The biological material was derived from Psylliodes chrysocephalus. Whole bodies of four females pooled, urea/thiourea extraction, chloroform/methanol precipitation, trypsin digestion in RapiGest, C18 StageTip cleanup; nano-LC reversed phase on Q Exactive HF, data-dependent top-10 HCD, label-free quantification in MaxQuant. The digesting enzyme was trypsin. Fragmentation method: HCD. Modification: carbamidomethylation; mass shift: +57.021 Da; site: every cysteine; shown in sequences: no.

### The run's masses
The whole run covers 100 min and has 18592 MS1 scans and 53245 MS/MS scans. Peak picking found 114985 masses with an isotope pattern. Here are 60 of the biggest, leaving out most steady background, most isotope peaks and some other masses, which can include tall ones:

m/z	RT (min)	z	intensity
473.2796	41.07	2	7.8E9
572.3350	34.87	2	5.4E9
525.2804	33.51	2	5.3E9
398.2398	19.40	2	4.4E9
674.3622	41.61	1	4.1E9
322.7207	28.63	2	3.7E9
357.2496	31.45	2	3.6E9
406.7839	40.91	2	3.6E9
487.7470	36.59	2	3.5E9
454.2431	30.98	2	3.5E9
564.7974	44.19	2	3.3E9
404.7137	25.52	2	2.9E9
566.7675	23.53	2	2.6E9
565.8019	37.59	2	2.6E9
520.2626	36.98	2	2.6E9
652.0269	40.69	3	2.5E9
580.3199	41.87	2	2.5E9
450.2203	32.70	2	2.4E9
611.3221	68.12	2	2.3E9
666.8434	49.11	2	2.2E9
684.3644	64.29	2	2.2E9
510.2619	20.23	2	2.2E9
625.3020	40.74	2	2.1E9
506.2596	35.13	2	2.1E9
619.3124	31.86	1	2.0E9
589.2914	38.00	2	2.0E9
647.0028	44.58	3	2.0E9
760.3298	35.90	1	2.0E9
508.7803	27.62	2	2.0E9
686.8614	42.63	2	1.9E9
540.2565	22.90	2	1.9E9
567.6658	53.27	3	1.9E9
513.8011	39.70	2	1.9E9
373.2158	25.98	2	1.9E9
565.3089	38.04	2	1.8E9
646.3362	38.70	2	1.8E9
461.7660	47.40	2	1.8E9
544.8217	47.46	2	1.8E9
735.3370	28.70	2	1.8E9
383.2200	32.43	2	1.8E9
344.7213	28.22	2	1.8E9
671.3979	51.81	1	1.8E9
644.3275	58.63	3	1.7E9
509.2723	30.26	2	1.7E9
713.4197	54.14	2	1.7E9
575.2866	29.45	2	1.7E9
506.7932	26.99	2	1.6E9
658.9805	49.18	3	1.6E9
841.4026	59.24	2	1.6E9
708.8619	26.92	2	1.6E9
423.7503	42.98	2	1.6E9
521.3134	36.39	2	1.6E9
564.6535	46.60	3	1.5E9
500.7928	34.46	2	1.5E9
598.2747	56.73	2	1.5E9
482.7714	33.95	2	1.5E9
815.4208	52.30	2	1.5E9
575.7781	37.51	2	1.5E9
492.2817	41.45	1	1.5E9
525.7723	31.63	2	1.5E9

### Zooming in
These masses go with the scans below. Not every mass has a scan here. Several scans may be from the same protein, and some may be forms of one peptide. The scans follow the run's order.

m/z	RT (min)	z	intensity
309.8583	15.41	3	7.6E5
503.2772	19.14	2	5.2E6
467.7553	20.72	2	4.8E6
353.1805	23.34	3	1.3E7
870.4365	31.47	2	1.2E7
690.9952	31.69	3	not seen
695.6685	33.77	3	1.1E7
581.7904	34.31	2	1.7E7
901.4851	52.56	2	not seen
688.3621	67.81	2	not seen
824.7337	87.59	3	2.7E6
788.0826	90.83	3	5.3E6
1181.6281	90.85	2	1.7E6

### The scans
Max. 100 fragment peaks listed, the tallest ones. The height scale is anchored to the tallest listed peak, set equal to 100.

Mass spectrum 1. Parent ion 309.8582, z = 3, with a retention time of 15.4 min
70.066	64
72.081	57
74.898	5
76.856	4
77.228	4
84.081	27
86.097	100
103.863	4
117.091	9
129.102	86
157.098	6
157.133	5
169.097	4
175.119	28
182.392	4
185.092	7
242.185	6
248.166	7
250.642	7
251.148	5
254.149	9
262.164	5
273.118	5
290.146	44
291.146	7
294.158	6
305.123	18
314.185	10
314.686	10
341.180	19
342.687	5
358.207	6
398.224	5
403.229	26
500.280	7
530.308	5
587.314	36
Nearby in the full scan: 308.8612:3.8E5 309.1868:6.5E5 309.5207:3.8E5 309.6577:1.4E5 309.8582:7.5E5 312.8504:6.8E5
Interpreted peaks: y1 at 175.119, y2 at 290.146, y3 at 403.229, y4 at 500.280, y4++ at 250.642, y5 at 587.314, y5++ at 294.158, y6++ at 342.687, b2 at 242.185, b5++ at 262.164, y2-NH3 at 273.118, y7-NH3++ at 398.224, int(PS-CO) at 157.098, int(PS) at 185.092, imm P at 70.066, imm K-NH3 at 84.081, imm L/I at 86.097
Best hit: IKPSPIDR isolated at M+2
Confidence: 0.55
Other possibilities: KLPSPLDR isolated at M+2, probability 0.30
The evidence is split between these peptides.
From: Resistance to inhibitors of cholinesterase protein 3 N-terminal domain-containing protein (PSYICH_LOCUS11510, A0A9P0D4I6), if the peptide is right

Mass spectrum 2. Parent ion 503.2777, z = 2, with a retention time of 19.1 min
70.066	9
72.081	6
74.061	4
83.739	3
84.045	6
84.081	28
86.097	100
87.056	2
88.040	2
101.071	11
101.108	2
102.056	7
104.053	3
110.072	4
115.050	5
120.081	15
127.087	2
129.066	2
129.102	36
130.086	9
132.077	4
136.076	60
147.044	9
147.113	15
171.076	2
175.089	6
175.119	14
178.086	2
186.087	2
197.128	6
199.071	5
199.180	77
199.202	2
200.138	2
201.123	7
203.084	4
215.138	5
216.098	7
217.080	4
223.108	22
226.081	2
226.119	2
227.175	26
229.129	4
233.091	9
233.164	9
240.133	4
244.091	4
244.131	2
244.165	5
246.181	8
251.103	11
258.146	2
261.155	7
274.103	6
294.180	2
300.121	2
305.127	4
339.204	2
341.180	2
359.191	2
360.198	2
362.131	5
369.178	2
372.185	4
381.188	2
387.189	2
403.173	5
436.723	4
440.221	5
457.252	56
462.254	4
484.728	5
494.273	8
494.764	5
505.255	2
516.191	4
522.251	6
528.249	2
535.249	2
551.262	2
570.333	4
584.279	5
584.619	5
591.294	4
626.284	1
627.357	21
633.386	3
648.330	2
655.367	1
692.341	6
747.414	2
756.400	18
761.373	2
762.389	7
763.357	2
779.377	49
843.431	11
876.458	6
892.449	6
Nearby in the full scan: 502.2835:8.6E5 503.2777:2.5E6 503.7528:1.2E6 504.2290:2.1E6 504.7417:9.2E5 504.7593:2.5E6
Interpreted peaks: y1 at 147.113, y2 at 246.181, y4 at 462.254, y5 at 591.294, y6 at 692.341, y7 at 779.377, y8 at 892.449, b2 at 227.175, y1-H2O at 129.102, y1-NH3 at 130.086, y7-H2O at 761.373, y7-H2O++ at 381.188, a2 at 199.180, parent-H2O++ at 494.273, parent-NH3++ at 494.764, imm V at 72.081, imm T at 74.061, imm E-H2O at 84.045, imm K-NH3 at 84.081, imm L/I at 86.097, imm K at 101.108, imm E at 102.056
Best hit: LLSTESEVK
Confidence: 0.98
Other possibilities: n/a
From: Resistance to inhibitors of cholinesterase protein 3 N-terminal domain-containing protein (PSYICH_LOCUS11510, A0A9P0D4I6)
Probably mixed in: YSEGLPGQR [z=2] - y1 at 175.119, b2 at 251.103, y3 at 360.198, y4 at 457.252, y5 at 570.333, y6 at 627.357, y7 at 756.400, y8 at 843.431

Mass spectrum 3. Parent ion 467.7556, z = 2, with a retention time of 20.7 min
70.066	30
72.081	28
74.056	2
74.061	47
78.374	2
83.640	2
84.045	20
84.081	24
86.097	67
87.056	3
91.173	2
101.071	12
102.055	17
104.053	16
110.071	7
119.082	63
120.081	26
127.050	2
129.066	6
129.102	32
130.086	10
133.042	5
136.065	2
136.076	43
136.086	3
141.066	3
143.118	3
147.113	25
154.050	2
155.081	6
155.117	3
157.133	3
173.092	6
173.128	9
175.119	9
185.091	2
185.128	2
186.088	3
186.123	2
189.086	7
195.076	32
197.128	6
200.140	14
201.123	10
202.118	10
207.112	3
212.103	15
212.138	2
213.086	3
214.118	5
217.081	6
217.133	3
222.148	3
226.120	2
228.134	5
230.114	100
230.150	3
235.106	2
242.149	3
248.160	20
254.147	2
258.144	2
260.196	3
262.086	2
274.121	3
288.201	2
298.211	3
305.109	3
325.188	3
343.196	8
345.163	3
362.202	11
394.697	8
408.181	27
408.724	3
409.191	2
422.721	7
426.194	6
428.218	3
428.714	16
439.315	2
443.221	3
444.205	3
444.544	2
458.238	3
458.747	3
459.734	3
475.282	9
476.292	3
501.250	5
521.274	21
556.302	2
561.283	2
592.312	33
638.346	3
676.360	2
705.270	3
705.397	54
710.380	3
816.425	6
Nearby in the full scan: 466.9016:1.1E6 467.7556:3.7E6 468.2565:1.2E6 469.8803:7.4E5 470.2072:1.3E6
Interpreted peaks: y1 at 147.113, y2 at 248.160, y4 at 521.274, y5 at 592.312, y6 at 705.397, b2 at 230.114, b3 at 343.196, y1-H2O at 129.102, y1-NH3 at 130.086, y2-H2O at 230.150, y7-NH3 at 816.425, b2-H2O at 212.103, b2-NH3 at 213.086, b3-H2O at 325.188, a1 at 74.061, a2 at 202.118, parent-H2O++ at 458.747, int(LAI) at 298.211, imm Q-NH3 at 84.045, imm K-NH3 at 84.081, imm L/I at 86.097, imm Q at 101.071, imm C(cam) at 133.042
Best hit: TQLAICTK
Confidence: 0.98
Other possibilities: n/a
From: peptidylprolyl isomerase (PSYICH_LOCUS13431, A0A9P0D420)

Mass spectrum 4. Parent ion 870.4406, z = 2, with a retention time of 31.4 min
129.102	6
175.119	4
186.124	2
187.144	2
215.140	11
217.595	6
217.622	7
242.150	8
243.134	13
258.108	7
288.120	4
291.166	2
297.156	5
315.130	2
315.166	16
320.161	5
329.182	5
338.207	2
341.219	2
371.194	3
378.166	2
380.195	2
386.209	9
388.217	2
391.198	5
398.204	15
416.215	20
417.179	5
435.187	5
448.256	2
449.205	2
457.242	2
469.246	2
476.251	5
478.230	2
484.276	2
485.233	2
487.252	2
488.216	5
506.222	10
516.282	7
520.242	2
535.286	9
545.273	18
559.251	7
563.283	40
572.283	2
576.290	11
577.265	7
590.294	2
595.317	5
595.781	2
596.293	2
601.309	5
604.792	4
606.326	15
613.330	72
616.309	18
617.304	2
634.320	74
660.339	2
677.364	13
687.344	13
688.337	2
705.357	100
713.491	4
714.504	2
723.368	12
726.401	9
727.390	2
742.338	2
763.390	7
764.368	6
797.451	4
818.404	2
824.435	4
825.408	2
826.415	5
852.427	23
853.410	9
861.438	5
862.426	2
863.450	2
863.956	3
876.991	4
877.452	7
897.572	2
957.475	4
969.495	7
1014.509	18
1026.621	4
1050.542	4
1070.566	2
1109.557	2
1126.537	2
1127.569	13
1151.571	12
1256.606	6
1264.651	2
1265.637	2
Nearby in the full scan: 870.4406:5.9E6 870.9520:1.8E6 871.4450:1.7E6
Interpreted peaks: y3 at 291.166, y5 at 516.282, y7 at 726.401, y8 at 797.451, y10 at 969.495, y11 at 1070.566, y13 at 1256.606, b2 at 243.134, b4 at 484.276, b5 at 613.330, b11 at 1127.569, y1-H2O at 129.102, y10-H2O++ at 476.251, b3-H2O at 338.207, b5-H2O at 595.317, b5-NH3 at 596.293, b11-H2O at 1109.557, a2 at 215.140, parent-H2O++ at 861.438, int(EGT) at 288.120, int(QEG) at 315.130, int(IQE) at 371.194, int(PPQG) at 380.195
Best hit: EIIQEGTGDALPPQGSK
Confidence: 0.99
Other possibilities: n/a
From: peptidylprolyl isomerase (PSYICH_LOCUS13431, A0A9P0D420)

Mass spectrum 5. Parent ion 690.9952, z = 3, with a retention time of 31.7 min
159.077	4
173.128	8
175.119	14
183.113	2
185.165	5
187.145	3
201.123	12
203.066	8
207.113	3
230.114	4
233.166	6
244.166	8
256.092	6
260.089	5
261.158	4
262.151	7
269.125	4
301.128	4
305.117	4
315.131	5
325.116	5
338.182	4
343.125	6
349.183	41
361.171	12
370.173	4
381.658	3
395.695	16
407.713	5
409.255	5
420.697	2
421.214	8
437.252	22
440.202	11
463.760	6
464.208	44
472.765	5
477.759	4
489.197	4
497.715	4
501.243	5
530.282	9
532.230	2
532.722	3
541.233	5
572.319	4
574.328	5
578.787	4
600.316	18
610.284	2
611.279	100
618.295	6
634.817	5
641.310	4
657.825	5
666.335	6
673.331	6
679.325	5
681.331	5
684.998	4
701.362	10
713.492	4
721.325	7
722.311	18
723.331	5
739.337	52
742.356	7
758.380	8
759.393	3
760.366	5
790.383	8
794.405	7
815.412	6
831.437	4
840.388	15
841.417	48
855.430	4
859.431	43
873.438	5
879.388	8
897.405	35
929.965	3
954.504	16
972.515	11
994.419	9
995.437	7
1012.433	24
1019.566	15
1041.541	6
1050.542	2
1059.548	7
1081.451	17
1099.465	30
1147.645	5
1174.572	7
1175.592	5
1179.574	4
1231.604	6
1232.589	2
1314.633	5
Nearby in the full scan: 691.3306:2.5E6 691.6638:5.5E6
Interpreted peaks: y1 at 175.119, y2 at 262.151, y3 at 349.183, y4 at 464.208, y5 at 611.279, y6 at 739.337, y6++ at 370.173, y7 at 840.388, y7++ at 420.697, y8 at 897.405, y9 at 1012.433, y10 at 1099.465, b2 at 201.123, b4 at 437.252, b5 at 600.316, b6 at 701.362, b7 at 758.380, b8 at 859.431, b9 at 972.515, b10 at 1059.548, b10++ at 530.282, b11 at 1174.572, b12 at 1231.604, y6-H2O at 721.325, y6-NH3 at 722.311, y6-H2O++ at 361.171, y8-H2O at 879.388, y8-H2O++ at 440.202, y9-H2O at 994.419, y9-H2O++ at 497.715, y10-H2O at 1081.451, y10-H2O++ at 541.233, b2-H2O at 183.113, b8-H2O at 841.417, b8-H2O++ at 421.214, b9-H2O at 954.504, b9-H2O++ at 477.759, b10-H2O at 1041.541, b11-H2O++ at 578.787, b13-H2O at 1314.633, b13-H2O++ at 657.825, a2 at 173.128, a4 at 409.255, a5 at 572.319, a8 at 831.437, parent-H2O+++ at 684.998, int(TG) at 159.077, int(SD) at 203.066, int(TQ) at 230.114, int(SDG) at 260.089, int(HY) at 301.128, int(TVH) at 338.182, int(TVHY) at 501.243
Best hit: VTVHYTGTLSDGTQFDSSR
Confidence: 0.99
Other possibilities: n/a
From: peptidylprolyl isomerase (PSYICH_LOCUS13431, A0A9P0D420)

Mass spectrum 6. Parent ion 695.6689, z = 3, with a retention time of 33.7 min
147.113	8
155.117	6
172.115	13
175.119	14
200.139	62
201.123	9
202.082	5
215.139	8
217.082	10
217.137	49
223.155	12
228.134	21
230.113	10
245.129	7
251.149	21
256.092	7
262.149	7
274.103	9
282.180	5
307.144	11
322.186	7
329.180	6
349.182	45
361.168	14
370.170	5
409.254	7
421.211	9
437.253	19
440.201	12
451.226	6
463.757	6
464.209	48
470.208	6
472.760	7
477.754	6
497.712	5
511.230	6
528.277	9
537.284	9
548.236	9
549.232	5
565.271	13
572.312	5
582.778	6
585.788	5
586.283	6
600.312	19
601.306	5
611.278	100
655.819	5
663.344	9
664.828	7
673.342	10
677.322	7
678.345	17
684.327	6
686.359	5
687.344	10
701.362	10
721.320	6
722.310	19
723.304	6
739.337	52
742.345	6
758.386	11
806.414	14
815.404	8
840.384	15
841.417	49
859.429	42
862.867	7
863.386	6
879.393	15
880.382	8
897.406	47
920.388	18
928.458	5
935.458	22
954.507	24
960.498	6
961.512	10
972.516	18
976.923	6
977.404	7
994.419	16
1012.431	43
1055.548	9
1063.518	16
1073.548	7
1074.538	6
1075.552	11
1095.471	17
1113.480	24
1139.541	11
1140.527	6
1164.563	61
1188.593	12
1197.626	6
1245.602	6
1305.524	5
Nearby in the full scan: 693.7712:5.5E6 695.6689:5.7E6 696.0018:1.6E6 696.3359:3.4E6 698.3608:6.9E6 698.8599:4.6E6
Interpreted peaks: y1 at 175.119, y2 at 262.149, y3 at 349.182, y4 at 464.209, y5 at 611.278, y6 at 739.337, y6++ at 370.170, y7 at 840.384, y8 at 897.406, y9 at 1012.431, y10 at 1113.480, b2 at 201.123, b4 at 437.253, b5 at 600.312, b6 at 701.362, b7 at 758.386, b8 at 859.429, b9 at 972.516, b10++ at 537.284, b11 at 1188.593, b12 at 1245.602, y6-H2O at 721.320, y6-NH3 at 722.310, y6-H2O++ at 361.168, y8-H2O at 879.393, y8-NH3 at 880.382, y8-H2O++ at 440.201, y9-H2O at 994.419, y9-H2O++ at 497.712, y10-H2O at 1095.471, y10-H2O++ at 548.236, b3-H2O at 282.180, b8-H2O at 841.417, b8-H2O++ at 421.211, b9-H2O at 954.507, b9-H2O++ at 477.754, b10-H2O at 1055.548, b10-H2O++ at 528.277, b11-H2O++ at 585.788, b13-H2O++ at 664.828, a4 at 409.254, int(TL) at 215.139, int(TD) at 217.082, int(TQ) at 230.113, int(TDG-H2O) at 256.092, int(TDG) at 274.103
Best hit: VTVHYTGTLTDGTQFDSSR
Confidence: 0.99
Other possibilities: n/a
From: peptidylprolyl isomerase (PSYICH_LOCUS13431, A0A9P0D420)

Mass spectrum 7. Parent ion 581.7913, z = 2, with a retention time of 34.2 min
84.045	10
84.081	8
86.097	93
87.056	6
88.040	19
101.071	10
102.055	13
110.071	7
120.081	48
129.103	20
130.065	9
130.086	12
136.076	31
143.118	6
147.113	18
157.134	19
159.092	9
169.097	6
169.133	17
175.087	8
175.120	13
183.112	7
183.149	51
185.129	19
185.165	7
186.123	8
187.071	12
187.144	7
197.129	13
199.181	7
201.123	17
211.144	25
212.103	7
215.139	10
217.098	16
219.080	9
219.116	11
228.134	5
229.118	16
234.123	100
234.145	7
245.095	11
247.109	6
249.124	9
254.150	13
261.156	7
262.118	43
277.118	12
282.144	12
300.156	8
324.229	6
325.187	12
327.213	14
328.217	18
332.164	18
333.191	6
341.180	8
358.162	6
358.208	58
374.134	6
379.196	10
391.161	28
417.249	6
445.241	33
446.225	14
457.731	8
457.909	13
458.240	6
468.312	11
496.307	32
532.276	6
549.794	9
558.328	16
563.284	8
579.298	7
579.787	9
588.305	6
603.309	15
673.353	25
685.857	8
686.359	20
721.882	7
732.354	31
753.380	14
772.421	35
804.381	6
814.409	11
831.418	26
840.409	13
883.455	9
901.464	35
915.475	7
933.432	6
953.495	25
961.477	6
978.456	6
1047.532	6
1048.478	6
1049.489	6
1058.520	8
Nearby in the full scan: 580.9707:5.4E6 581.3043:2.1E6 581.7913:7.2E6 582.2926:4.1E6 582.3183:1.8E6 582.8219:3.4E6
Interpreted peaks: y1 at 147.113, y2 at 261.156, y3 at 358.208, y4 at 445.241, y5 at 558.328, y6 at 673.353, y7 at 772.421, y8 at 901.464, b2 at 262.118, b3 at 391.161, y1-H2O at 129.103, y1-NH3 at 130.086, y3-NH3 at 341.180, y8-H2O at 883.455, b2-NH3 at 245.095, b3-NH3 at 374.134, a1 at 87.056, a2 at 234.123, imm E-H2O at 84.045, imm K-NH3 at 84.081, imm L/I at 86.097, imm D at 88.040, imm E at 102.055, imm F at 120.081
Best hit: NFEVDISPNK
Confidence: 0.99
Other possibilities: n/a
From: peptidylprolyl isomerase (PSYICH_LOCUS13431, A0A9P0D420)

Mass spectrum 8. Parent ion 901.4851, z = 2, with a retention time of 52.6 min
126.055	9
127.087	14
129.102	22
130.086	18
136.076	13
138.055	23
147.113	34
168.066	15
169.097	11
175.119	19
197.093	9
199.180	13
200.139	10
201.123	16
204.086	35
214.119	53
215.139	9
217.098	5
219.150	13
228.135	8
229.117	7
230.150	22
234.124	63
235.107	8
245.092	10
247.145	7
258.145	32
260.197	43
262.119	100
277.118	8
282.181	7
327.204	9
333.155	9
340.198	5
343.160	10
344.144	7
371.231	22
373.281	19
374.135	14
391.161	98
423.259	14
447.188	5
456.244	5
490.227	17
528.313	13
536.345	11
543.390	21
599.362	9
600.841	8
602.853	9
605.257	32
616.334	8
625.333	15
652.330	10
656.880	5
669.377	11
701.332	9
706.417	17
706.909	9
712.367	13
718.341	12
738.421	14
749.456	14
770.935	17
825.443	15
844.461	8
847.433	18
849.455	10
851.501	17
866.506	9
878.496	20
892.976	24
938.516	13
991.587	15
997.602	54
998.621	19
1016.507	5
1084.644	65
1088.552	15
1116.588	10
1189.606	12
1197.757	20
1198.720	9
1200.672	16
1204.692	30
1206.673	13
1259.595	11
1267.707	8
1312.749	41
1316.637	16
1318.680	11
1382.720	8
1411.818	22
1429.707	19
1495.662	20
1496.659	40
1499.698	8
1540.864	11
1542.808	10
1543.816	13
Against scan 7, this peptide measures about 639.39 Da heavier. Recurring here: that scan's b2, b3 and y1. Moved by the same mass: scan 7's y3 to 997.602 (y9 here), y4 to 1084.644 (y10 here), y6 to 1312.749 (y12 here), y7 to 1411.818 (y13 here), y8 to 1540.864 (y14 here).
Interpreted peaks: y1 at 147.113, y2 at 260.197, y3 at 373.281, y5 at 543.390, y9 at 997.602, y10 at 1084.644, y11++ at 599.362, y12 at 1312.749, y12++ at 656.880, y13 at 1411.818, y13++ at 706.417, y14 at 1540.864, y14++ at 770.935, y15++ at 844.461, b2 at 262.119, b3 at 391.161, b4 at 490.227, b5 at 605.257, b6 at 718.341, b11 at 1259.595, b13 at 1429.707, y1-H2O at 129.102, y1-NH3 at 130.086, b2-NH3 at 245.092, b3-NH3 at 374.135, a2 at 234.124, parent-NH3++ at 892.976, int(IS) at 201.123, int(EV) at 229.117, int(FE) at 277.118, int(PNK) at 340.198, int(EVD) at 344.144, int(PNKDGI) at 625.333
Best hit: NFEVDISPNKDGILLK
Confidence: 0.99
Other possibilities: n/a
From: peptidylprolyl isomerase (PSYICH_LOCUS13431, A0A9P0D420)

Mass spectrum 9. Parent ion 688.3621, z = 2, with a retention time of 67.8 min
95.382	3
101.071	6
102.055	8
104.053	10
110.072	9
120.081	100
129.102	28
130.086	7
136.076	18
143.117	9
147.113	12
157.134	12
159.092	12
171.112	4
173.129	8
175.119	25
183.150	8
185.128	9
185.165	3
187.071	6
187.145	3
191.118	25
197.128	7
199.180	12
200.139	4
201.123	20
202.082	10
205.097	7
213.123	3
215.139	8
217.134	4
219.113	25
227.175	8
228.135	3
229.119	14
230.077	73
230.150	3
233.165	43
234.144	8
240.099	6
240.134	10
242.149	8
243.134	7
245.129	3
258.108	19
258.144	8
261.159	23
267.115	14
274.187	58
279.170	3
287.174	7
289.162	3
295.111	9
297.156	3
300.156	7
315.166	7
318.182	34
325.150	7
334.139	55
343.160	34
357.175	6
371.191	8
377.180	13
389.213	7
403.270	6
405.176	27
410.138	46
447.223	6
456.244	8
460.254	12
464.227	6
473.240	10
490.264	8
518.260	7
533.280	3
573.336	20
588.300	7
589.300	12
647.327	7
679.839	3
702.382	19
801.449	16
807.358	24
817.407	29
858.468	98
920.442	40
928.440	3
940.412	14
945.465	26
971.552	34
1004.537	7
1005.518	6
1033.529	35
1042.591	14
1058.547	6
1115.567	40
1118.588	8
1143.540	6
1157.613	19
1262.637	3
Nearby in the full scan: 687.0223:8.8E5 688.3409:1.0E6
Interpreted peaks: y1 at 175.119, y2 at 274.187, y3 at 389.213, y4 at 460.254, y5 at 573.336, y7 at 801.449, y8 at 858.468, y9 at 971.552, y10 at 1042.591, y11 at 1157.613, b2 at 219.113, b3 at 334.139, b4 at 405.176, b5 at 518.260, a2 at 191.118, a4 at 377.180, a5 at 490.264, int(ALG) at 242.149, int(ADA) at 258.108, int(DAL) at 300.156, int(DALG) at 357.175, int(ADAL) at 371.191, imm F at 120.081
Best hit: FADALGLDLADVR
Confidence: 0.99
Other possibilities: n/a
From: CBM21 domain-containing protein (PSYICH_LOCUS5842, A0A9P0G9M7)

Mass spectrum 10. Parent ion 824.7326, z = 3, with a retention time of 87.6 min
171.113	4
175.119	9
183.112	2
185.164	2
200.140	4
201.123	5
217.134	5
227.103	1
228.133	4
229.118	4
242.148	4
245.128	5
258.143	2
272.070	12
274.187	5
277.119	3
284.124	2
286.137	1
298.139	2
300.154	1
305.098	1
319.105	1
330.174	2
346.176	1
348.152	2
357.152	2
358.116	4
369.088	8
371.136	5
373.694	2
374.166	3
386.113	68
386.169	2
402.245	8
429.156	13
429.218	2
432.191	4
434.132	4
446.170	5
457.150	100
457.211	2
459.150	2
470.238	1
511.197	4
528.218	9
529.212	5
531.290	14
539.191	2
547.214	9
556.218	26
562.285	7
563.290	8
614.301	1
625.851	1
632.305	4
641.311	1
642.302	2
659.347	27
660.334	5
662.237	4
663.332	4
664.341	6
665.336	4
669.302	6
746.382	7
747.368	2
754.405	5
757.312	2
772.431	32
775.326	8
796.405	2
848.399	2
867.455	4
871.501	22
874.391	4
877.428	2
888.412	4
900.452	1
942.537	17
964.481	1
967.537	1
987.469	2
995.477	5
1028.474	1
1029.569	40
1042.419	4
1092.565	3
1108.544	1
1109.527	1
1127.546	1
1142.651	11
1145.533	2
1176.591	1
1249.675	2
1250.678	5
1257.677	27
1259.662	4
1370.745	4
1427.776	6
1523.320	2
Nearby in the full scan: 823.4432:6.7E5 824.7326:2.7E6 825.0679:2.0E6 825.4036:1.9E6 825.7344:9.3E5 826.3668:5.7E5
Interpreted peaks: y1 at 175.119, y2 at 274.187, y3 at 402.245, y4 at 531.290, y5 at 659.347, y5++ at 330.174, y6 at 772.431, y7 at 871.501, y8 at 942.537, y9 at 1029.569, y10 at 1142.651, y11 at 1257.677, y13 at 1427.776, b2 at 272.070, b3 at 386.113, b4 at 457.150, b5 at 556.218, b6 at 669.302, b3-NH3 at 369.088, b5-NH3 at 539.191, a3 at 358.116, a4 at 429.156, a6 at 641.311, int(AV) at 171.113, int(IS-H2O) at 183.112, int(QV-CO) at 200.140, int(IS) at 201.123, int(QV) at 228.133, int(LD) at 229.118, int(LQ) at 242.148, int(SAV) at 258.143, int(GID) at 286.137, int(TCG) at 319.105, int(QEQ) at 386.169, int(TCGI) at 432.191, int(DTCG) at 434.132, int(CGID) at 446.170
Best hit: CQ(-nh3)NAVLDTCGIDISAVLQEQVR
Confidence: 0.40
Other possibilities: CQN(-nh3)AVLDTCGIDISAVLQEQVR, probability 0.35; none of these, probability 0.25
The site of the modification is ambiguous.
From: Resistance to inhibitors of cholinesterase protein 3 N-terminal domain-containing protein (PSYICH_LOCUS11510, A0A9P0D4I6), if the peptide is right

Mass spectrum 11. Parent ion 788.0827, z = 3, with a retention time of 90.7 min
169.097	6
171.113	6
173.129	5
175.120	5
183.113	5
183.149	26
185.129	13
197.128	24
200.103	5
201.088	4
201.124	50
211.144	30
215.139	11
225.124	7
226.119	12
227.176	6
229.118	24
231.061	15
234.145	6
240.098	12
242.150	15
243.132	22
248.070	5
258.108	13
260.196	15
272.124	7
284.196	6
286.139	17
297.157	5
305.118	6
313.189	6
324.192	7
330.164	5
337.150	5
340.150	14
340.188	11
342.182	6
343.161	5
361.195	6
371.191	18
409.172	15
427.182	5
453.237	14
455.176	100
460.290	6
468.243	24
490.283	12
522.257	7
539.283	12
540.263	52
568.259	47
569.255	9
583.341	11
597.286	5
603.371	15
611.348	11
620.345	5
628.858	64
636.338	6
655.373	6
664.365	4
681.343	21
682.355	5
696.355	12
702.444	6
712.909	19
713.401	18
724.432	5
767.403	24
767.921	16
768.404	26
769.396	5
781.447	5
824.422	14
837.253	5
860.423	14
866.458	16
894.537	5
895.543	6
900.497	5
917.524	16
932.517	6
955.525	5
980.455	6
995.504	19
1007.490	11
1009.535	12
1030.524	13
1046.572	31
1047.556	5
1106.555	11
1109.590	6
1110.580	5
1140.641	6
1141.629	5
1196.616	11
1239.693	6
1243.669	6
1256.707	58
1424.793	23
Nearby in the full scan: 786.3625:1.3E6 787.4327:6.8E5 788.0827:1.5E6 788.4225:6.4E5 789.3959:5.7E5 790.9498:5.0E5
Interpreted peaks: y2 at 260.196, y4 at 490.283, y5 at 603.371, y6 at 702.444, y8 at 917.524, y9 at 1046.572, y11 at 1256.707, y11++ at 628.858, y13 at 1424.793, y13++ at 712.909, b2 at 225.124, b3 at 340.150, b4 at 455.176, b5 at 568.259, b6 at 681.343, y8-NH3 at 900.497, y10-H2O at 1141.629, y11-NH3 at 1239.693, y11-NH3++ at 620.345, y12-H2O++ at 655.373, y14-H2O++ at 767.921, a2 at 197.128, a4 at 427.182, a5 at 540.263, int(PA) at 169.097, int(PL-CO) at 183.149, int(ID-CO) at 201.124, int(PL) at 211.144, int(LT) at 215.139, int(QP) at 226.119, int(IL) at 227.176, int(ID) at 229.118, int(DD) at 231.061, int(EQ-H2O) at 240.098, int(LE) at 243.132, int(EQ) at 258.108, int(QPA) at 297.157, int(PLE) at 340.188, int(LEQ) at 371.191, int(LEQP) at 468.243, int(PAPLEQ) at 636.338
Best hit: (pyro)-QIDDILEQPAPLEQSVLTEIK
Confidence: 0.99
Other possibilities: n/a
From: Resistance to inhibitors of cholinesterase protein 3 N-terminal domain-containing protein (PSYICH_LOCUS11510, A0A9P0D4I6)

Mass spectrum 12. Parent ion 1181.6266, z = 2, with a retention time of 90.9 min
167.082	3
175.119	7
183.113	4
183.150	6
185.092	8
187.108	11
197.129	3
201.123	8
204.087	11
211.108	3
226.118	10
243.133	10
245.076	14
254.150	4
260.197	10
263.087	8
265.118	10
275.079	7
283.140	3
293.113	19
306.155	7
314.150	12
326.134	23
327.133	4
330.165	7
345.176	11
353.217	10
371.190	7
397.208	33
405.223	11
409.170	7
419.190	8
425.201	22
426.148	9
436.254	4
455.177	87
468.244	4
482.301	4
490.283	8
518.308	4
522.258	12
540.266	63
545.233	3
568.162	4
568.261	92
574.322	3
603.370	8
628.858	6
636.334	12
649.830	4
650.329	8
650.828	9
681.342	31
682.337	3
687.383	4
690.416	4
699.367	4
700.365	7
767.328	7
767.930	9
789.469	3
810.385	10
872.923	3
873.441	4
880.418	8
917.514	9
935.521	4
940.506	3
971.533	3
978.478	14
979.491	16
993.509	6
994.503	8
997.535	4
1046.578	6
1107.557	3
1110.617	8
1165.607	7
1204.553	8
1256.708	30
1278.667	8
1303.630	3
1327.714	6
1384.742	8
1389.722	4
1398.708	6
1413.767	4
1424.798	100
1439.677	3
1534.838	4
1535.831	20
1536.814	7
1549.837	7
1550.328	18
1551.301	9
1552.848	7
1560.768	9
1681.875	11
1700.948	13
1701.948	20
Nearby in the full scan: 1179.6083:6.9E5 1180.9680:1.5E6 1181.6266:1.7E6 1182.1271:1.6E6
The same neutral mass as scan 11, at another charge and at about the same time. The peaks in common include that scan's b6, y2, y4, y5, y9, y11, y11++ and y13.
Interpreted peaks: y2 at 260.197, y4 at 490.283, y5 at 603.370, y7 at 789.469, y9 at 1046.578, y11 at 1256.708, y11++ at 628.858, y13 at 1424.798, y14 at 1552.848, y15 at 1681.875, b4 at 455.177, b5 at 568.261, b6 at 681.342, b7 at 810.385, y14-H2O at 1534.838, y14-NH3 at 1535.831, y14-H2O++ at 767.930, a2 at 197.129, a5 at 540.266, int(LEQ) at 371.190, int(LEQP) at 468.244, int(PAPLEQ) at 636.334
Best hit: (pyro)-QIDDILEQPAPLEQSVLTEIK
Confidence: 0.99
Other possibilities: n/a
From: Resistance to inhibitors of cholinesterase protein 3 N-terminal domain-containing protein (PSYICH_LOCUS11510, A0A9P0D4I6)

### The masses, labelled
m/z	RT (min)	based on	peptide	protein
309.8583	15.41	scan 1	IKPSPIDR isolated at M+2 (uncertain)	Resistance to inhibitors of cholinesterase protein 3 N-terminal domain-containing protein (A0A9P0D4I6), if the peptide is right
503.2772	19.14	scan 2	LLSTESEVK	Resistance to inhibitors of cholinesterase protein 3 N-terminal domain-containing protein (A0A9P0D4I6)
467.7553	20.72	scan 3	TQLAICTK	peptidylprolyl isomerase (A0A9P0D420)
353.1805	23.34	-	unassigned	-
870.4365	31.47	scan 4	EIIQEGTGDALPPQGSK	peptidylprolyl isomerase (A0A9P0D420)
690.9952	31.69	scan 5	VTVHYTGTLSDGTQFDSSR	peptidylprolyl isomerase (A0A9P0D420)
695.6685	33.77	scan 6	VTVHYTGTLTDGTQFDSSR	peptidylprolyl isomerase (A0A9P0D420)
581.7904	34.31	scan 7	NFEVDISPNK	peptidylprolyl isomerase (A0A9P0D420)
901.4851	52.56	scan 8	NFEVDISPNKDGILLK	peptidylprolyl isomerase (A0A9P0D420)
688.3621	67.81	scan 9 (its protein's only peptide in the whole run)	FADALGLDLADVR	CBM21 domain-containing protein (A0A9P0G9M7) (rests on one peptide)
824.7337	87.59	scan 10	CQ(-nh3)NAVLDTCGIDISAVLQEQVR (only a guess)	Resistance to inhibitors of cholinesterase protein 3 N-terminal domain-containing protein (A0A9P0D4I6), if the peptide is right
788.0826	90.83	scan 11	(pyro)-QIDDILEQPAPLEQSVLTEIK	Resistance to inhibitors of cholinesterase protein 3 N-terminal domain-containing protein (A0A9P0D4I6)
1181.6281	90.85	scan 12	(pyro)-QIDDILEQPAPLEQSVLTEIK	Resistance to inhibitors of cholinesterase protein 3 N-terminal domain-containing protein (A0A9P0D4I6)

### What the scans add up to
- Scans 2, 11 and 12: 2 peptides of Resistance to inhibitors of cholinesterase protein 3 N-terminal domain-containing protein (PSYICH_LOCUS11510, A0A9P0D4I6). These scans cover residues 453-473 and 650-658 of its 1269 residues. Scans 1 and 10 may belong here too.
- Scans 3, 4, 5, 6, 7 and 8: 6 peptides of peptidylprolyl isomerase (PSYICH_LOCUS13431, A0A9P0D420). These scans cover residues 41-59, 145-196 and 514-521 of its 597 residues.